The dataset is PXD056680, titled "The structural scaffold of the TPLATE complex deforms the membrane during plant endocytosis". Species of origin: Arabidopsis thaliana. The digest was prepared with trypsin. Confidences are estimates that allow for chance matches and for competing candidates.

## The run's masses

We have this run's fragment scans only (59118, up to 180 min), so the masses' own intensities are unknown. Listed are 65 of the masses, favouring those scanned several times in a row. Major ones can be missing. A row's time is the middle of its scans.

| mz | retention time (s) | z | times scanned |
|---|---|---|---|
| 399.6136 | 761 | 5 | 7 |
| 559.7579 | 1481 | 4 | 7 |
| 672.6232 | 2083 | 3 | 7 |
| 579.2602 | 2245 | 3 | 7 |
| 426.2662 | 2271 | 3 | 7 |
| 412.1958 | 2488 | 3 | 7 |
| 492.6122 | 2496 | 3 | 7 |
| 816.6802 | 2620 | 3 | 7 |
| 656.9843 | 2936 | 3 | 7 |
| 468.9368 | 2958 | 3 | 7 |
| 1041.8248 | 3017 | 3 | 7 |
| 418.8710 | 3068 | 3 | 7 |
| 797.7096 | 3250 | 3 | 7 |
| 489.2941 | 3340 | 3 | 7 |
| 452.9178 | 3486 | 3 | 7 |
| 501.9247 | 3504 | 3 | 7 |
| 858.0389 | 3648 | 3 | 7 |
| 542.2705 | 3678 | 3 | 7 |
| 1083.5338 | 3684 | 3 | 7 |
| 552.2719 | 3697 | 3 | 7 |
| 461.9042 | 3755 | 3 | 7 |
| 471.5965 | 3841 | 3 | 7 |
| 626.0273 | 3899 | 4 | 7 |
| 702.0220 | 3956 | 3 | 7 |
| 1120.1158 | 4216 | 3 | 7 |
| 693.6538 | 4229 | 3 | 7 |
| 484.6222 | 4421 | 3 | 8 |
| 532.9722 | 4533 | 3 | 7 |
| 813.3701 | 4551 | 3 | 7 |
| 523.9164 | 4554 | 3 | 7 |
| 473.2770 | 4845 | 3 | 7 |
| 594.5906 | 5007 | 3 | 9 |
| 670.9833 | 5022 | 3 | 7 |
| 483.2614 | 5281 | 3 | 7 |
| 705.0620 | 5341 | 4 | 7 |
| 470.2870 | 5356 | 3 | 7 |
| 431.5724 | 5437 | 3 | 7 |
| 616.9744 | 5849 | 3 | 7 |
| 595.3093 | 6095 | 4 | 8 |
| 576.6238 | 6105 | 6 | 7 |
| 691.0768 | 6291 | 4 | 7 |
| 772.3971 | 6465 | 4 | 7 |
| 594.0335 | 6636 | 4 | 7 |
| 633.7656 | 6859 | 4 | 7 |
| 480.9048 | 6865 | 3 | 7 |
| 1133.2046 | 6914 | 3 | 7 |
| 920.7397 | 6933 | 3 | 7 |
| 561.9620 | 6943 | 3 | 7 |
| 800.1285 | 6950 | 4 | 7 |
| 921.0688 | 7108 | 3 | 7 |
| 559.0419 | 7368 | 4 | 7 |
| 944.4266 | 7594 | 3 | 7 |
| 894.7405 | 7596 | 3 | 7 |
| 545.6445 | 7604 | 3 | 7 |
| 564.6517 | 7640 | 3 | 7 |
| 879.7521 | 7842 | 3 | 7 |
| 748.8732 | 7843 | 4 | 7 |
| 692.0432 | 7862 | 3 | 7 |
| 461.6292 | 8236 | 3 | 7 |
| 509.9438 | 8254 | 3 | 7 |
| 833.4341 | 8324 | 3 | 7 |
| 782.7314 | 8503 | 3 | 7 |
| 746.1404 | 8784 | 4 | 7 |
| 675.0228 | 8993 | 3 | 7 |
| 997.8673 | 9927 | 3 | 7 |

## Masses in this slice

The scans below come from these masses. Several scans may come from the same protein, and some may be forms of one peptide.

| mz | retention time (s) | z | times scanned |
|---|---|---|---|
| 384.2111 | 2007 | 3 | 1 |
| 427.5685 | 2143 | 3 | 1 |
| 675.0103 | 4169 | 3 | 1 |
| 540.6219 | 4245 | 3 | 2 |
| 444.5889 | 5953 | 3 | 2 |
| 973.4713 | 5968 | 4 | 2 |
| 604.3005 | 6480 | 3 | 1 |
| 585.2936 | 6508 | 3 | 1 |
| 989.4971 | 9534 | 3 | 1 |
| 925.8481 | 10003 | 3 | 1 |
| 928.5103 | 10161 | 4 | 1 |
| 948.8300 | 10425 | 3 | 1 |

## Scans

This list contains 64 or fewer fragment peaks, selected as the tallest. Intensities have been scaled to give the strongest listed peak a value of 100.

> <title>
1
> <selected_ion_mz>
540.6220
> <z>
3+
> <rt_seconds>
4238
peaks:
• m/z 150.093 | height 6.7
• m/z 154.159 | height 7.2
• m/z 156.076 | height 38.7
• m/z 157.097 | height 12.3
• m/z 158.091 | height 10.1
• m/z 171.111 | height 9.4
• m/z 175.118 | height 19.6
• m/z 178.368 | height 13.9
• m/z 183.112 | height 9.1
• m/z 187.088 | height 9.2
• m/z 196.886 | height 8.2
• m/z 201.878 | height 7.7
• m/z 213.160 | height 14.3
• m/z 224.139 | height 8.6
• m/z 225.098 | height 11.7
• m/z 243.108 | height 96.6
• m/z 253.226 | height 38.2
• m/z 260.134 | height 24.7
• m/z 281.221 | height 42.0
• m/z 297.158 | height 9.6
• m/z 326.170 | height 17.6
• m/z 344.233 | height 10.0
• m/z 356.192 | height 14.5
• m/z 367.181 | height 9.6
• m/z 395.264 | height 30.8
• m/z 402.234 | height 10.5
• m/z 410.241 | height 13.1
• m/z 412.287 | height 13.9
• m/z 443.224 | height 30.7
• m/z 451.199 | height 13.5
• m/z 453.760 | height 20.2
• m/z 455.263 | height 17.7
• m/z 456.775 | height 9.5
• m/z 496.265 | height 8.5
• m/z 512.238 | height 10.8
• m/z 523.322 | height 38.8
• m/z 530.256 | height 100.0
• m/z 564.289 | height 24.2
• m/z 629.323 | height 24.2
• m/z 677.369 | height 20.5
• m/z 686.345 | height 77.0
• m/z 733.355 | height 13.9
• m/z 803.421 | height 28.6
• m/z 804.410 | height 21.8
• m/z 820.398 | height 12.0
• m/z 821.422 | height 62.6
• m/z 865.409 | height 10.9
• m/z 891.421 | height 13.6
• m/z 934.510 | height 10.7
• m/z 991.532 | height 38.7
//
Interpreted peaks: 156.076 -> y1 +H, 243.108 -> y2 +S, 356.192 -> y3 +L, 443.224 -> y4 +S, 530.256 -> y5 +S, 629.323 -> y6 +V, 686.345 -> y7 +G, 451.199 -> b4, 564.289 -> b5 +L, 677.369 -> b6 +L, 821.422 -> b8 +SG, 934.510 -> b9 +L, 991.532 -> b10 +G, 496.265 -> b10++, 225.098 -> y2-H2O, 512.238 -> y5-H2O, 803.421 -> b8-H2O, 158.091 -> a2, 157.097 -> int GV, 171.111 -> int GL
Peptide call: NAQHLLSGLGVSSLSH (confidence 99%)
From: Ubiquitin-like domain-containing protein (Q9FH07)

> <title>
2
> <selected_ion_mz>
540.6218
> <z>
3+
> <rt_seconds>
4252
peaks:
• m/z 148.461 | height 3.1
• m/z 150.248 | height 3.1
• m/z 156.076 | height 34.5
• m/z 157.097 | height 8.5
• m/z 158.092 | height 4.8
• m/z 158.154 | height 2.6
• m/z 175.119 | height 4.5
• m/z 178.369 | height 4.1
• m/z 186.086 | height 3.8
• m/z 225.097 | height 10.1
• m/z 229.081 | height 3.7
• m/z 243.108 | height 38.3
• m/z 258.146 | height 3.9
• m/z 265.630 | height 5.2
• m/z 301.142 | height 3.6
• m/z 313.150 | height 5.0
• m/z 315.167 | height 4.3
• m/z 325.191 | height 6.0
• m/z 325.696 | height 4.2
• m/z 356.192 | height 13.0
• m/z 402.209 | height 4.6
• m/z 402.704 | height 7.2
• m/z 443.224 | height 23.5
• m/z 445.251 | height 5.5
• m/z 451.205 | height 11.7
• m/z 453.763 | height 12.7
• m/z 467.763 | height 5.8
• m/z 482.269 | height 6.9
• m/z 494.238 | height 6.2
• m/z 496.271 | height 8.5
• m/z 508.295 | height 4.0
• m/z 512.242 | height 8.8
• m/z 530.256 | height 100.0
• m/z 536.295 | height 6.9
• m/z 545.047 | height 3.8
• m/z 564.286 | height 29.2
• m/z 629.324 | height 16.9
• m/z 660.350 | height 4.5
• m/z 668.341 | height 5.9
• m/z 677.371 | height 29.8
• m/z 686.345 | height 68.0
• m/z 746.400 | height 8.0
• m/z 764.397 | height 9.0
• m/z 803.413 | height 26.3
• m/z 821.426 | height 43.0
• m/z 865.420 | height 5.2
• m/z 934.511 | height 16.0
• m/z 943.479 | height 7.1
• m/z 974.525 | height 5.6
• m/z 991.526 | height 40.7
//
The same precursor as scan 1 and at about the same time. Shared peaks include scan 1's b10++, y1, y2, y3, y4, y5, y6 and y7.
Interpreted peaks: 156.076 -> y1 +H, 243.108 -> y2 +S, 356.192 -> y3 +L, 443.224 -> y4 +S, 530.256 -> y5 +S, 265.630 -> y5++, 629.324 -> y6 +V, 315.167 -> y6++, 686.345 -> y7 +G, 943.479 -> y10 +SGL, 186.086 -> b2 +NA, 451.205 -> b4 +QH, 564.286 -> b5 +L, 677.371 -> b6 +L, 764.397 -> b7 +S, 821.426 -> b8 +G, 934.511 -> b9 +L, 467.763 -> b9++, 991.526 -> b10 +G, 496.271 -> b10++, 225.097 -> y2-H2O, 512.242 -> y5-H2O, 668.341 -> y7-H2O, 660.350 -> b6-NH3, 746.400 -> b7-H2O, 803.413 -> b8-H2O, 402.209 -> b8-H2O++, 402.704 -> b8-NH3++, 158.092 -> a2, 536.295 -> a5, 157.097 -> int GV, 258.146 -> int LSG
Peptide call: NAQHLLSGLGVSSLSH (confidence 99%)
From: Ubiquitin-like domain-containing protein (Q9FH07)

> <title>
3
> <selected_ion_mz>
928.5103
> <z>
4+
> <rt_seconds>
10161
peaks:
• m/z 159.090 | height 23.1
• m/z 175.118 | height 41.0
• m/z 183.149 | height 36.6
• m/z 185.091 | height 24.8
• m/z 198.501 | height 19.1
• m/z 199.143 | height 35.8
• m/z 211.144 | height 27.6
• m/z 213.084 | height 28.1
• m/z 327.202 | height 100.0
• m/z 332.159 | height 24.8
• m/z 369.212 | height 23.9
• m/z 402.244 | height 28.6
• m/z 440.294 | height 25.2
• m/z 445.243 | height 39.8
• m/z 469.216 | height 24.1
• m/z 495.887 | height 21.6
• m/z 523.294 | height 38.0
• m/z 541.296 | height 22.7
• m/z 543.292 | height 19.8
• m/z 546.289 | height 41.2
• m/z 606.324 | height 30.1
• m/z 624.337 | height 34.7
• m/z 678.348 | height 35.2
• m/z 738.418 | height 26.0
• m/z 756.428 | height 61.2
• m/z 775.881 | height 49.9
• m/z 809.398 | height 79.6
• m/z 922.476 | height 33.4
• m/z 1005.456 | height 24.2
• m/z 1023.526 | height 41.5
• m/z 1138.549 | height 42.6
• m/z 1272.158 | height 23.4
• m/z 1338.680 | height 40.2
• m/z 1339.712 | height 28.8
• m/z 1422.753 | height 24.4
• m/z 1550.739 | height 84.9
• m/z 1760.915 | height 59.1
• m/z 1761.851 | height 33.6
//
Interpreted peaks: 175.118 -> y1 +R, 402.244 -> y3 +IN, 678.348 -> y5 +EF, 809.398 -> y6 +M, 922.476 -> y7 +L, 1023.526 -> y8 +T, 1138.549 -> y9 +D, 1338.680 -> y11 +SL, 1550.739 -> y13 +PD, 775.881 -> y13++, 1760.915 -> y15 +PI, 199.143 -> b2 +VV, 327.202 -> b3 +Q, 440.294 -> b4 +I, 183.149 -> int IP-CO, 185.091 -> int PS, 211.144 -> int IP, 213.084 -> int PD, 332.159 -> int PSF, 369.212 -> int PVTA, 445.243 -> int IPSF, 541.296 -> int PVTAAT, 546.289 -> int PSFLT
Peptide call: VVQIPVTAATTIPIPSFLTPIPDSLDTLMEFINR isolated at M+1 (confidence 90%)
From: Ubiquitin-like domain-containing protein (Q9FH07)

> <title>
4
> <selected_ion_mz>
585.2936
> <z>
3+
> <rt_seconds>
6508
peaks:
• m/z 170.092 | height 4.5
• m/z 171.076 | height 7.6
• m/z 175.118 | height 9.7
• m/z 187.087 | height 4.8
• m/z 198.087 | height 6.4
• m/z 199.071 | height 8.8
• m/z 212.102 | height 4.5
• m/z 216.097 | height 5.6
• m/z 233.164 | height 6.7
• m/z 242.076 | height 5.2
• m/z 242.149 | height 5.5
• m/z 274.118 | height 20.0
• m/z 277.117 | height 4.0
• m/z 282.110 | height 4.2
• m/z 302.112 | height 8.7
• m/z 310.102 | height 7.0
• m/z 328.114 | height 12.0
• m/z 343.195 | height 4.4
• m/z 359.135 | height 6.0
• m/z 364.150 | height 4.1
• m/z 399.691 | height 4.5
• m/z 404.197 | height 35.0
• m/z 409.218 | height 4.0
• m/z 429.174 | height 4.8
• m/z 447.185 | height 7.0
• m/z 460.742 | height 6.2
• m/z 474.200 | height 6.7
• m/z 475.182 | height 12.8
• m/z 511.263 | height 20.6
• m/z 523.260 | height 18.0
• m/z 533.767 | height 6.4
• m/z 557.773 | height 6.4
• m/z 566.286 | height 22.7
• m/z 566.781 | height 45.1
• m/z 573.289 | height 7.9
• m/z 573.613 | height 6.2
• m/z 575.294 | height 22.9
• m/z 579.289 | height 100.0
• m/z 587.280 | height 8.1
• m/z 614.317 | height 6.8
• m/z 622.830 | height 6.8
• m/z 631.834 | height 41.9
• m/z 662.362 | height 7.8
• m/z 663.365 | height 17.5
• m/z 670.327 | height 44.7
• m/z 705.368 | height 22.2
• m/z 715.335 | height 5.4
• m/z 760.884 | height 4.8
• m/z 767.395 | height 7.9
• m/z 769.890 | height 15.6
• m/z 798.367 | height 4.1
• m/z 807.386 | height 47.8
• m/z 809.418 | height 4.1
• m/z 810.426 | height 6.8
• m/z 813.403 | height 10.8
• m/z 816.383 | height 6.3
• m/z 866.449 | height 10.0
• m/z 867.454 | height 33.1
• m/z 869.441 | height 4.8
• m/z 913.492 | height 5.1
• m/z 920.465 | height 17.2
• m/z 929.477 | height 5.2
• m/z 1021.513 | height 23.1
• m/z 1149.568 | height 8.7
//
Interpreted peaks: 175.118 -> y1 +R, 409.218 -> y3 +SF, 523.260 -> y4 +N, 670.327 -> y5 +F, 807.386 -> y6 +H, 404.197 -> y6++, 920.465 -> y7 +L, 460.742 -> y7++, 1021.513 -> y8 +T, 511.263 -> y8++, 1149.568 -> y9 +Q, 575.294 -> y9++, 631.834 -> y10++ +L, 705.368 -> y11++ +F, 769.890 -> y12++ +E, 813.403 -> y13++ +S, 216.097 -> b2 +QS, 566.286 -> y9-H2O++, 566.781 -> y9-NH3++, 622.830 -> y10-H2O++, 760.884 -> y12-H2O++, 198.087 -> b2-H2O, 199.071 -> b2-NH3, 328.114 -> b3-NH3, 474.200 -> b4-H2O, 475.182 -> b4-NH3, 587.280 -> b5-H2O, 715.335 -> b6-H2O, 816.383 -> b7-H2O, 929.477 -> b8-H2O, 533.767 -> b9-H2O++, 579.289 -> p-H2O+++, 242.149 -> int LQ, 277.117 -> int EF, 343.195 -> int LQT, 364.150 -> int SEF
Peptide call: QSEFLQTLHFNSFR (confidence 99%)
From: ATP sulfurylase 4, chloroplastic (APS4, Q9S7D8)

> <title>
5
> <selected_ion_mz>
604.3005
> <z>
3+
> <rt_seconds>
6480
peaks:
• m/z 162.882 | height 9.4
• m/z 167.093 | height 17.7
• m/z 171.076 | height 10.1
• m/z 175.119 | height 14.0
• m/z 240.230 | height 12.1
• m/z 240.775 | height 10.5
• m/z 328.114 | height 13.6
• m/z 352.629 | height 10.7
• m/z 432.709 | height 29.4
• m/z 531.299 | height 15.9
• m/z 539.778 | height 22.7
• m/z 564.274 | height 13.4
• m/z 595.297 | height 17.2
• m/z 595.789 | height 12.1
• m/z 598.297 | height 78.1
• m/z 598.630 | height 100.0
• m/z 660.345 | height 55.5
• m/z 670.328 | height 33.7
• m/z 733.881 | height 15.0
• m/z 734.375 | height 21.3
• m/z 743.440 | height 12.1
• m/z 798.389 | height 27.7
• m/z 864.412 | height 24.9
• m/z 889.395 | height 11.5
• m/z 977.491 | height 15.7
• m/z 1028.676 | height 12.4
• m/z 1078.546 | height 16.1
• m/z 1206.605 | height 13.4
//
Relative to scan 4, this peptide measures about 57.02 Da heavier. The peaks in common include that scan's y1 and y5. Shifted by that mass, divided by the ion's charge: that scan's y6 to 864.412, y6++ to 432.709, y7 to 977.491, y8 to 1078.546, y8++ to 539.778.
Interpreted peaks: 175.119 -> y1 +R, 670.328 -> y5, 864.412 -> y6 +H[Carbamidomethyl], 432.709 -> y6++, 977.491 -> y7 +L, 1078.546 -> y8 +T, 539.778 -> y8++, 1206.605 -> y9 +Q, 660.345 -> y10++ +L, 733.881 -> y11++ +F, 798.389 -> y12++ +E, 595.297 -> y9-NH3++, 328.114 -> b3-NH3, 598.297 -> p-H2O+++, 598.630 -> p-NH3+++
Peptide call: QSEFLQTLH[Carbamidomethyl]FNSFR (confidence 90%)
From: ATP sulfurylase 4, chloroplastic (APS4, Q9S7D8)

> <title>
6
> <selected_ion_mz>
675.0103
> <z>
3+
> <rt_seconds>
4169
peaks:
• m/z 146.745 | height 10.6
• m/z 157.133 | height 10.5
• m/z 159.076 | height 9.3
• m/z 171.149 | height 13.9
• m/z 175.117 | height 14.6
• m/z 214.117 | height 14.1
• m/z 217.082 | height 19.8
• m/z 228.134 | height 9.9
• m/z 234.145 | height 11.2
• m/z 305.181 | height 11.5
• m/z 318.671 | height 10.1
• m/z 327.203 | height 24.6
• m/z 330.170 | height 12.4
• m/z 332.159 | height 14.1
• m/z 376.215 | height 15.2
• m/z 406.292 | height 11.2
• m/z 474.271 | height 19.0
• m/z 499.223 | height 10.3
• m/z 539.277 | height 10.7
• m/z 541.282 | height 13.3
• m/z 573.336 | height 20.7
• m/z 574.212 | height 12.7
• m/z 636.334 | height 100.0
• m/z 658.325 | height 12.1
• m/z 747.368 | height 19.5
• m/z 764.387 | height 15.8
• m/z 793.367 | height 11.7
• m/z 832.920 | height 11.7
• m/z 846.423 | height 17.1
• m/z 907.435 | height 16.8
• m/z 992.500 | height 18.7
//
Interpreted peaks: 234.145 -> y2 +SK, 305.181 -> y3 +A, 376.215 -> y4 +A, 539.277 -> y5 +Y, 636.334 -> y6 +P, 318.671 -> y6++, 764.387 -> y7 +Q, 992.500 -> y9 +DL, 327.203 -> b3 +VVQ, 474.271 -> b4 +F, 573.336 -> b5 +V, 747.368 -> y7-NH3, 171.149 -> a2, 159.076 -> int AS, 228.134 -> int VQ, 332.159 -> int PYA
Peptide call: VVQFVTNNEDLQPYAASK (confidence 99%)
From: AP-2 complex subunit alpha-1 (ALPHA-ADR, Q8LPL6) (or a close relative)

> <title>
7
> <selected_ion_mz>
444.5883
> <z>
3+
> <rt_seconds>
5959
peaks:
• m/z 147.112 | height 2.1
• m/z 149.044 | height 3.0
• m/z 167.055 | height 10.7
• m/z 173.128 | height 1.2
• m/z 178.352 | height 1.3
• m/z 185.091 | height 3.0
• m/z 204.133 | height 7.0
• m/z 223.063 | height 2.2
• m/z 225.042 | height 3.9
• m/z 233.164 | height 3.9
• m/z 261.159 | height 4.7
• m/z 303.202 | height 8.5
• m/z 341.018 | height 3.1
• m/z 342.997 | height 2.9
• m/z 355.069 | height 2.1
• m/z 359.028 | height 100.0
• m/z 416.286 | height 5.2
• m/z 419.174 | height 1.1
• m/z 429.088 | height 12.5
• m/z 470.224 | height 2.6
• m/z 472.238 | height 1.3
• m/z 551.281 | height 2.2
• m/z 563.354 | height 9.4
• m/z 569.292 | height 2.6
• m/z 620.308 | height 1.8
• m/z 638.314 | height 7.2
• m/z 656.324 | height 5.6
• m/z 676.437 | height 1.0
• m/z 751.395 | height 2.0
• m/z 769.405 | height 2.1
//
Interpreted peaks: 147.112 -> y1 +K, 204.133 -> y2 +G, 416.286 -> y4 +VL, 563.354 -> y5 +F, 676.437 -> y6 +L, 769.405 -> b6, 751.395 -> b6-H2O
Peptide call: HKQDFLFVLGK (confidence 90%)
From: Transducin/WD40 repeat-like superfamily protein (DAW1, F4JN30)

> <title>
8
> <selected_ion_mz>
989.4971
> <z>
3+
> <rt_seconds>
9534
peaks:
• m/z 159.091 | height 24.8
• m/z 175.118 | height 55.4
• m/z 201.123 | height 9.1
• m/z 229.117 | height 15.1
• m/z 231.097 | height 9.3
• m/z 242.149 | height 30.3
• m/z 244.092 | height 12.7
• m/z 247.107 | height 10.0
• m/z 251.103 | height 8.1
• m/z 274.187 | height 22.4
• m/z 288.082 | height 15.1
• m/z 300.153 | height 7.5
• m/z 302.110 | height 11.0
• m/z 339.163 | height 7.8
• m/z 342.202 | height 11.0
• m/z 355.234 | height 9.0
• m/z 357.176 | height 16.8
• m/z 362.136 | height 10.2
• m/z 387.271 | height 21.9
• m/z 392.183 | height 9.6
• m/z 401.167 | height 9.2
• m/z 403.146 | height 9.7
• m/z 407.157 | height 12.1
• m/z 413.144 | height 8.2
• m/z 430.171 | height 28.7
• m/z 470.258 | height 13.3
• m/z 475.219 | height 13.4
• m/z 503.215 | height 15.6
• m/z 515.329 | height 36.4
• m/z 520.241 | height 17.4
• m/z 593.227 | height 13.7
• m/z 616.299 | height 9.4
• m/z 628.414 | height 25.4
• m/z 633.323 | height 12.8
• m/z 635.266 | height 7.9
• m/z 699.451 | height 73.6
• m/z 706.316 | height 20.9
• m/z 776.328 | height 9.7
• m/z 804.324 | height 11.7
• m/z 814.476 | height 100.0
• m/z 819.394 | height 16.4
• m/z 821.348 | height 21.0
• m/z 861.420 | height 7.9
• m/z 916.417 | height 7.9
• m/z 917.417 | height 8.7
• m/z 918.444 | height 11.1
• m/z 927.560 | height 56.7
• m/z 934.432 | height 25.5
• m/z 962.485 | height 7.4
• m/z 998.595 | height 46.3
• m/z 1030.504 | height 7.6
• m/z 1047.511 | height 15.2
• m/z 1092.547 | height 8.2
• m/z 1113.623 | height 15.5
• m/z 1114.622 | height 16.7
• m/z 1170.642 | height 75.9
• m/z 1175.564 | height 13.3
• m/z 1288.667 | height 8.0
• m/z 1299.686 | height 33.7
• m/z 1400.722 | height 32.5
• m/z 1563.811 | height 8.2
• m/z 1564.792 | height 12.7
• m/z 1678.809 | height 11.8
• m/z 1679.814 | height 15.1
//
Interpreted peaks: 175.118 -> y1 +R, 274.187 -> y2 +V, 387.271 -> y3 +L, 515.329 -> y4 +Q, 628.414 -> y5 +L, 699.451 -> y6 +A, 814.476 -> y7 +D, 927.560 -> y8 +L, 998.595 -> y9 +A, 1113.623 -> y10 +D, 1170.642 -> y11 +G, 1299.686 -> y12 +E, 1400.722 -> y13 +T, 1563.811 -> y14 +Y, 1678.809 -> y15 +D, 302.110 -> b2 +WD, 430.171 -> b3 +Q, 593.227 -> b4 +Y, 706.316 -> b5 +L, 821.348 -> b6 +D, 934.432 -> b7 +L, 1047.511 -> b8 +L, 1175.564 -> b9 +Q, 1288.667 -> b10 +L, 413.144 -> b3-NH3, 804.324 -> b6-NH3, 916.417 -> b7-H2O, 201.123 -> int LD-CO, 229.117 -> int LD, 231.097 -> int TE, 242.149 -> int LQ, 244.092 -> int DQ, 300.153 -> int DAL, 342.202 -> int LDL, 355.234 -> int LLQ, 357.176 -> int QLD, 392.183 -> int YLD, 403.146 -> int TEGD, 407.157 -> int DQY, 470.258 -> int DLLQ, 520.241 -> int DQYL, 159.091 -> immonium W, 917.417 -> b7-H2O 13C, 1114.622 -> y10 13C, 1679.814 -> y15 13C
Peptide call: WDQYLDLLQLDYTEGDALDALQLVR (confidence 99%)
From: DNA-directed RNA polymerases II, IV and V subunit 10 (NRPB10, Q8LFJ6)

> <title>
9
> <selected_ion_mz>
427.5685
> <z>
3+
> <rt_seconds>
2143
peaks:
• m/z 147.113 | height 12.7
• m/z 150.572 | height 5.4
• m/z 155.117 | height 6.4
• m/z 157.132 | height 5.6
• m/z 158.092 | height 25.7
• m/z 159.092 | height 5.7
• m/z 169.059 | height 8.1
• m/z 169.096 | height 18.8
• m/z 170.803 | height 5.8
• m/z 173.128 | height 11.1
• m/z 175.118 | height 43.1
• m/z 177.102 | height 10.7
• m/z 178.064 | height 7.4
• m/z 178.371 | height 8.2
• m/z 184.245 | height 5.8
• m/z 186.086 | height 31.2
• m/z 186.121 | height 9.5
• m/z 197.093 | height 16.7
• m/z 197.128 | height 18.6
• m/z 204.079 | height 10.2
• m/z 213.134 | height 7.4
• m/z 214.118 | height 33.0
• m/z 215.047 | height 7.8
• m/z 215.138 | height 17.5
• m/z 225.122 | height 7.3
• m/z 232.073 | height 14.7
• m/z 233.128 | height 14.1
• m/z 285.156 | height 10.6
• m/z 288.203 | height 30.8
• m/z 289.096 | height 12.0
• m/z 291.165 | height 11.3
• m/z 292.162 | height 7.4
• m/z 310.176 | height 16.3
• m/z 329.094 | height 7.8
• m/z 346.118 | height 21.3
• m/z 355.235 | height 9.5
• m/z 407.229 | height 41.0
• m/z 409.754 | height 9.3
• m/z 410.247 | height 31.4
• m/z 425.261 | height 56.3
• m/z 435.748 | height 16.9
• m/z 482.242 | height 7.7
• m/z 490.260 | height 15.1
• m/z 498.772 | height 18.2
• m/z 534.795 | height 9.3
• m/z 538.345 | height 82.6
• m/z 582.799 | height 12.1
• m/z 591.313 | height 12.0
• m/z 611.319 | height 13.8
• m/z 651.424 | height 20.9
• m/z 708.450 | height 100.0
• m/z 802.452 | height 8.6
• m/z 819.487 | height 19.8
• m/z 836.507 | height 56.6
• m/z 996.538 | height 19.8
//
Interpreted peaks: 175.118 -> y1 +R, 288.203 -> y2 +L, 425.261 -> y3 +H, 213.134 -> y3++, 538.345 -> y4 +L, 651.424 -> y5 +I, 708.450 -> y6 +G, 836.507 -> y7 +Q, 996.538 -> y8 +C[Carbamidomethyl], 498.772 -> y8++, 591.313 -> y10++ +NA, 214.118 -> b2 +VN, 285.156 -> b3 +A, 158.092 -> y1-NH3, 819.487 -> y7-NH3, 410.247 -> y7-NH3++, 490.260 -> y8-NH3++, 582.799 -> y10-NH3++, 197.093 -> b2-NH3, 186.121 -> a2, 186.086 -> int NA, 204.079 -> int AC[Carbamidomethyl]-CO, 232.073 -> int AC[Carbamidomethyl], 289.096 -> int C[Carbamidomethyl]Q, 346.118 -> int NAC[Carbamidomethyl]
Peptide call: VNAC[Carbamidomethyl]QGILHLR (confidence 99%)
From: Protein ANTHESIS POMOTING FACTOR 1 (APRF1, Q9LYK6)

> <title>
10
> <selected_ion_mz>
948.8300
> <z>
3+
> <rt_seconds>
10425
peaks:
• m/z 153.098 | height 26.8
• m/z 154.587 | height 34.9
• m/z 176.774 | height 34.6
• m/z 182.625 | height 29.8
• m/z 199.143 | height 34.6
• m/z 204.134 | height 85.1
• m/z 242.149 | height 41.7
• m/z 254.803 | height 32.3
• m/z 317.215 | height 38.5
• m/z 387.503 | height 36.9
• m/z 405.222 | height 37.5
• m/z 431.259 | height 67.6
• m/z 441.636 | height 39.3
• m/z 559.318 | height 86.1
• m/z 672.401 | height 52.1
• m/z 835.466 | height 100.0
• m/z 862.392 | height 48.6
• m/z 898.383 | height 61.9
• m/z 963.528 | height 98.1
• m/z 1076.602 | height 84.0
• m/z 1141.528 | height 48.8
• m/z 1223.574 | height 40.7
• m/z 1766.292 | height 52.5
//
Interpreted peaks: 204.134 -> y2 +GK, 317.215 -> y3 +I, 431.259 -> y4 +N, 559.318 -> y5 +Q, 672.401 -> y6 +I, 835.466 -> y7 +Y, 963.528 -> y8 +Q, 1076.602 -> y9 +I, 898.383 -> b8, 199.143 -> int VV, 242.149 -> int IQ
Peptide call: FSSFQETALETLTDVVIQYIQNIGK (confidence 90%)
From: Bromodomain associated domain-containing protein (At5g15570, A0A178UC64)

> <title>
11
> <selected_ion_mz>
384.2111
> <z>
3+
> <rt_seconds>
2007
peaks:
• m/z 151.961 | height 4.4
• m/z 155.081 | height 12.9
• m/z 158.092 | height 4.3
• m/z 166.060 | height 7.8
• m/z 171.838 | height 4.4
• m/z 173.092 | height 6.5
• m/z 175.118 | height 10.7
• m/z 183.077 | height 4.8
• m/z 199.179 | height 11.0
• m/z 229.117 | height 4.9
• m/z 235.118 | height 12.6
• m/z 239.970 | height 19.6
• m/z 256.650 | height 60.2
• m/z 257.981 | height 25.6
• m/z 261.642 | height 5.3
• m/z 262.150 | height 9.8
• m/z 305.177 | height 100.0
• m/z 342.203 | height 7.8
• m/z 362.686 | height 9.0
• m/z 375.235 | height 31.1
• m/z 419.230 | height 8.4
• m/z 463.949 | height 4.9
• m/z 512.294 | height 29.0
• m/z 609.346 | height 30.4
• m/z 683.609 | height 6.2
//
Interpreted peaks: 175.118 -> y1 +R, 262.150 -> y2 +S, 375.235 -> y3 +L, 512.294 -> y4 +H, 256.650 -> y4++, 609.346 -> y5 +P, 305.177 -> y5++, 362.686 -> y6++ +D, 419.230 -> y7++ +L, 158.092 -> y1-NH3, 183.077 -> b2-H2O, 173.092 -> a2, 229.117 -> int LD, 235.118 -> int PH, 342.203 -> int LLD
Peptide call: EALLDPHLSR (confidence 99%)
From: Pre-mRNA-splicing factor ATP-dependent RNA helicase DEAH10 (RID1, F4IE66)

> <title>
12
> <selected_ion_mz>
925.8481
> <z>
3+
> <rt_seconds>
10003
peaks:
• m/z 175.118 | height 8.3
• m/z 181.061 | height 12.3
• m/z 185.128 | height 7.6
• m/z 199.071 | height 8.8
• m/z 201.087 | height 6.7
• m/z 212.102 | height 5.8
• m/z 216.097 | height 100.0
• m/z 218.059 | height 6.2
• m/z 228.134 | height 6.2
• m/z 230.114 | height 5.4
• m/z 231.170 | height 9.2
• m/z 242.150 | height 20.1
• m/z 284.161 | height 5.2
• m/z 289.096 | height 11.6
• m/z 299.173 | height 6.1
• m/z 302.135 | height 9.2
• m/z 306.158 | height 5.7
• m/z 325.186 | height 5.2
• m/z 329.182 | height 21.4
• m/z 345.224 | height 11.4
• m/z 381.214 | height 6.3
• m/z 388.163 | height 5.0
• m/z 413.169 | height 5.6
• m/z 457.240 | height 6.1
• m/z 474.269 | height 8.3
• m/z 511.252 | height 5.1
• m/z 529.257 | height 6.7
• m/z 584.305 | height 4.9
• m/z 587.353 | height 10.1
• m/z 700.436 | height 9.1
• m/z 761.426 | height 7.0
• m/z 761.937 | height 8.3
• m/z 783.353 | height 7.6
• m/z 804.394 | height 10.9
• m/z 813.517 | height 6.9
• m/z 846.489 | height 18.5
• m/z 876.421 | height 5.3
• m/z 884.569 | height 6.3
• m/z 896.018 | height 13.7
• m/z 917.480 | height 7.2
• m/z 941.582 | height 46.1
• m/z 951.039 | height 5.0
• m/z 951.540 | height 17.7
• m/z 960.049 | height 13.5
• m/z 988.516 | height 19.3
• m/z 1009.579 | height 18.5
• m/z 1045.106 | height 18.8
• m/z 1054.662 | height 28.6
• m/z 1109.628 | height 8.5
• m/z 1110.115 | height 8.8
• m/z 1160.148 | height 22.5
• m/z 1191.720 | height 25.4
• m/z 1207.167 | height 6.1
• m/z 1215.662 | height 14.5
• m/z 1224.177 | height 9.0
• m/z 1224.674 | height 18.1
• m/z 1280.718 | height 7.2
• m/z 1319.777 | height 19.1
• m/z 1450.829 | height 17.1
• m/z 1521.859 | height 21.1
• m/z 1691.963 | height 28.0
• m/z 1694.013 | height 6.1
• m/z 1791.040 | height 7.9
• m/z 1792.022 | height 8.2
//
Interpreted peaks: 175.118 -> y1 +R, 345.224 -> y3 +LG, 474.269 -> y4 +E, 587.353 -> y5 +L, 700.436 -> y6 +L, 813.517 -> y7 +L, 884.569 -> y8 +A, 941.582 -> y9 +G, 1054.662 -> y10 +L, 1191.720 -> y11 +H, 1319.777 -> y12 +Q, 1450.829 -> y13 +M, 1521.859 -> y14 +A, 761.426 -> y14++, 1691.963 -> y16 +GL, 846.489 -> y16++, 1791.040 -> y17 +V, 896.018 -> y17++, 960.049 -> y18++ +Q, 1009.579 -> y19++ +V, 1045.106 -> y20++ +A, 1109.628 -> y21++ +E, 1160.148 -> y22++ +T, 1224.177 -> y23++ +Q, 1280.718 -> y24++ +I, 216.097 -> b2 +SQ, 329.182 -> b3 +I, 457.240 -> b4 +Q, 951.039 -> y18-H2O++, 951.540 -> y18-NH3++, 1215.662 -> y23-NH3++, 199.071 -> b2-NH3, 1207.167 -> b23-H2O++, 185.128 -> int LA, 201.087 -> int EA, 212.102 -> int QT-H2O, 228.134 -> int VQ, 230.114 -> int QT, 242.150 -> int QI, 299.173 -> int AVQ, 302.135 -> int TEA, 1224.674 -> y23++ 13C
Peptide call: SQIQTEAVQVGLAMQHLGALLLELGR (confidence 99%)
From: Ubiquitin-like domain-containing protein (Q9FH07)

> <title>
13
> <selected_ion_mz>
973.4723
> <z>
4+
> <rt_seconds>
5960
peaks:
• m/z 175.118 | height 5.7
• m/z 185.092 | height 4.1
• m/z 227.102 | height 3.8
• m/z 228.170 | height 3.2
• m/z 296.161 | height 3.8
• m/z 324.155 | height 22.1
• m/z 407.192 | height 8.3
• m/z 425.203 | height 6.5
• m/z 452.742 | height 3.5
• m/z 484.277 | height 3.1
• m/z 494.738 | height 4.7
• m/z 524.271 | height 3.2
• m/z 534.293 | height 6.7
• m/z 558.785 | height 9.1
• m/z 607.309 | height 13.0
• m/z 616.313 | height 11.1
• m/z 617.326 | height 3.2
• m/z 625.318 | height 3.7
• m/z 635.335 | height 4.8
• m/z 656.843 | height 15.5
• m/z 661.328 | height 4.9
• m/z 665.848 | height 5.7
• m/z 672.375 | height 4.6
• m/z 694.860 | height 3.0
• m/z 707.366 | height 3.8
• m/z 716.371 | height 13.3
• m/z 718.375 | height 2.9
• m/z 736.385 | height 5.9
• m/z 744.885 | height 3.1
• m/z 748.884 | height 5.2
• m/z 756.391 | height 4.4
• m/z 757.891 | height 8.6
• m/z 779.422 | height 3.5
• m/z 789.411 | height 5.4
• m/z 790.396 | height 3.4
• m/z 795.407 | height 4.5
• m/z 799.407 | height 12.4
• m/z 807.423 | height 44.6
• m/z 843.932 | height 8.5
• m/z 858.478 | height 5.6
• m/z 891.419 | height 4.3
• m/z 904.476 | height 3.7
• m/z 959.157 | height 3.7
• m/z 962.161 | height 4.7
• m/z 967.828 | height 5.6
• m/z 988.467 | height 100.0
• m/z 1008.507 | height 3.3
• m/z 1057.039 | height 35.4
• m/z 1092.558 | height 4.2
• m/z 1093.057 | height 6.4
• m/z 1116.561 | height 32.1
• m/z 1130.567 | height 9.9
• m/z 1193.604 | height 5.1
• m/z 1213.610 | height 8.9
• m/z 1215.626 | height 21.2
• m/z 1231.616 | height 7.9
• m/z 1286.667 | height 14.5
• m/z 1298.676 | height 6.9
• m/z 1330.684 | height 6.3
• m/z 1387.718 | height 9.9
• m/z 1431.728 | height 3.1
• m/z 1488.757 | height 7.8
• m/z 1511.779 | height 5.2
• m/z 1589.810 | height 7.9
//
Interpreted peaks: 175.118 -> y1 +R, 672.375 -> y6, 858.478 -> y8 +SV, 1511.779 -> y15, 756.391 -> y15++
Peptide call: DSNTSSVPAAVPSHSTGENVSAGVQPGLGDDVSVAQINAR (confidence 60%)
From: Ubiquitin-like domain-containing protein (Q9FH07), if the peptide is right

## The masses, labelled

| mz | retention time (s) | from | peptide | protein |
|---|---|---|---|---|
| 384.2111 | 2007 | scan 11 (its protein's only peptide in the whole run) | EALLDPHLSR | RID1 (rests on one peptide) |
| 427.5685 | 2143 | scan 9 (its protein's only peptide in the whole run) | VNAC[Carbamidomethyl]QGILHLR | APRF1 (rests on one peptide) |
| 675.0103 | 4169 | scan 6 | VVQFVTNNEDLQPYAASK | ALPHA-ADR (or a close relative) |
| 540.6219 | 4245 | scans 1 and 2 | NAQHLLSGLGVSSLSH | Ubiquitin-like domain-containing protein (Q9FH07) |
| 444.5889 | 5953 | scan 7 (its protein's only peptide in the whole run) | HKQDFLFVLGK | DAW1 (rests on one peptide) |
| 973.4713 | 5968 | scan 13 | DSNTSSVPAAVPSHSTGENVSAGVQPGLGDDVSVAQINAR (uncertain) | Ubiquitin-like domain-containing protein (Q9FH07), if the peptide is right |
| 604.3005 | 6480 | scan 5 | QSEFLQTLH[Carbamidomethyl]FNSFR | APS4 |
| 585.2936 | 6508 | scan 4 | QSEFLQTLHFNSFR | APS4 |
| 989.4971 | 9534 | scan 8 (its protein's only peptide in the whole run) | WDQYLDLLQLDYTEGDALDALQLVR | NRPB10 (rests on one peptide) |
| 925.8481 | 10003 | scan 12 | SQIQTEAVQVGLAMQHLGALLLELGR | Ubiquitin-like domain-containing protein (Q9FH07) |
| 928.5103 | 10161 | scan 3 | VVQIPVTAATTIPIPSFLTPIPDSLDTLMEFINR isolated at M+1 | Ubiquitin-like domain-containing protein (Q9FH07) |
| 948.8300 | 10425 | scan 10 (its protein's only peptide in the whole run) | FSSFQETALETLTDVVIQYIQNIGK | Bromodomain associated domain-containing protein (A0A178UC64) (rests on one peptide) |

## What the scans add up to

- Scans 1, 2, 3 and 12: 3 peptides of Ubiquitin-like domain-containing protein (Q9FH07). These scans cover residues 253-286, 332-347 and 365-390 of its 902 residues. Scan 13 may belong here too.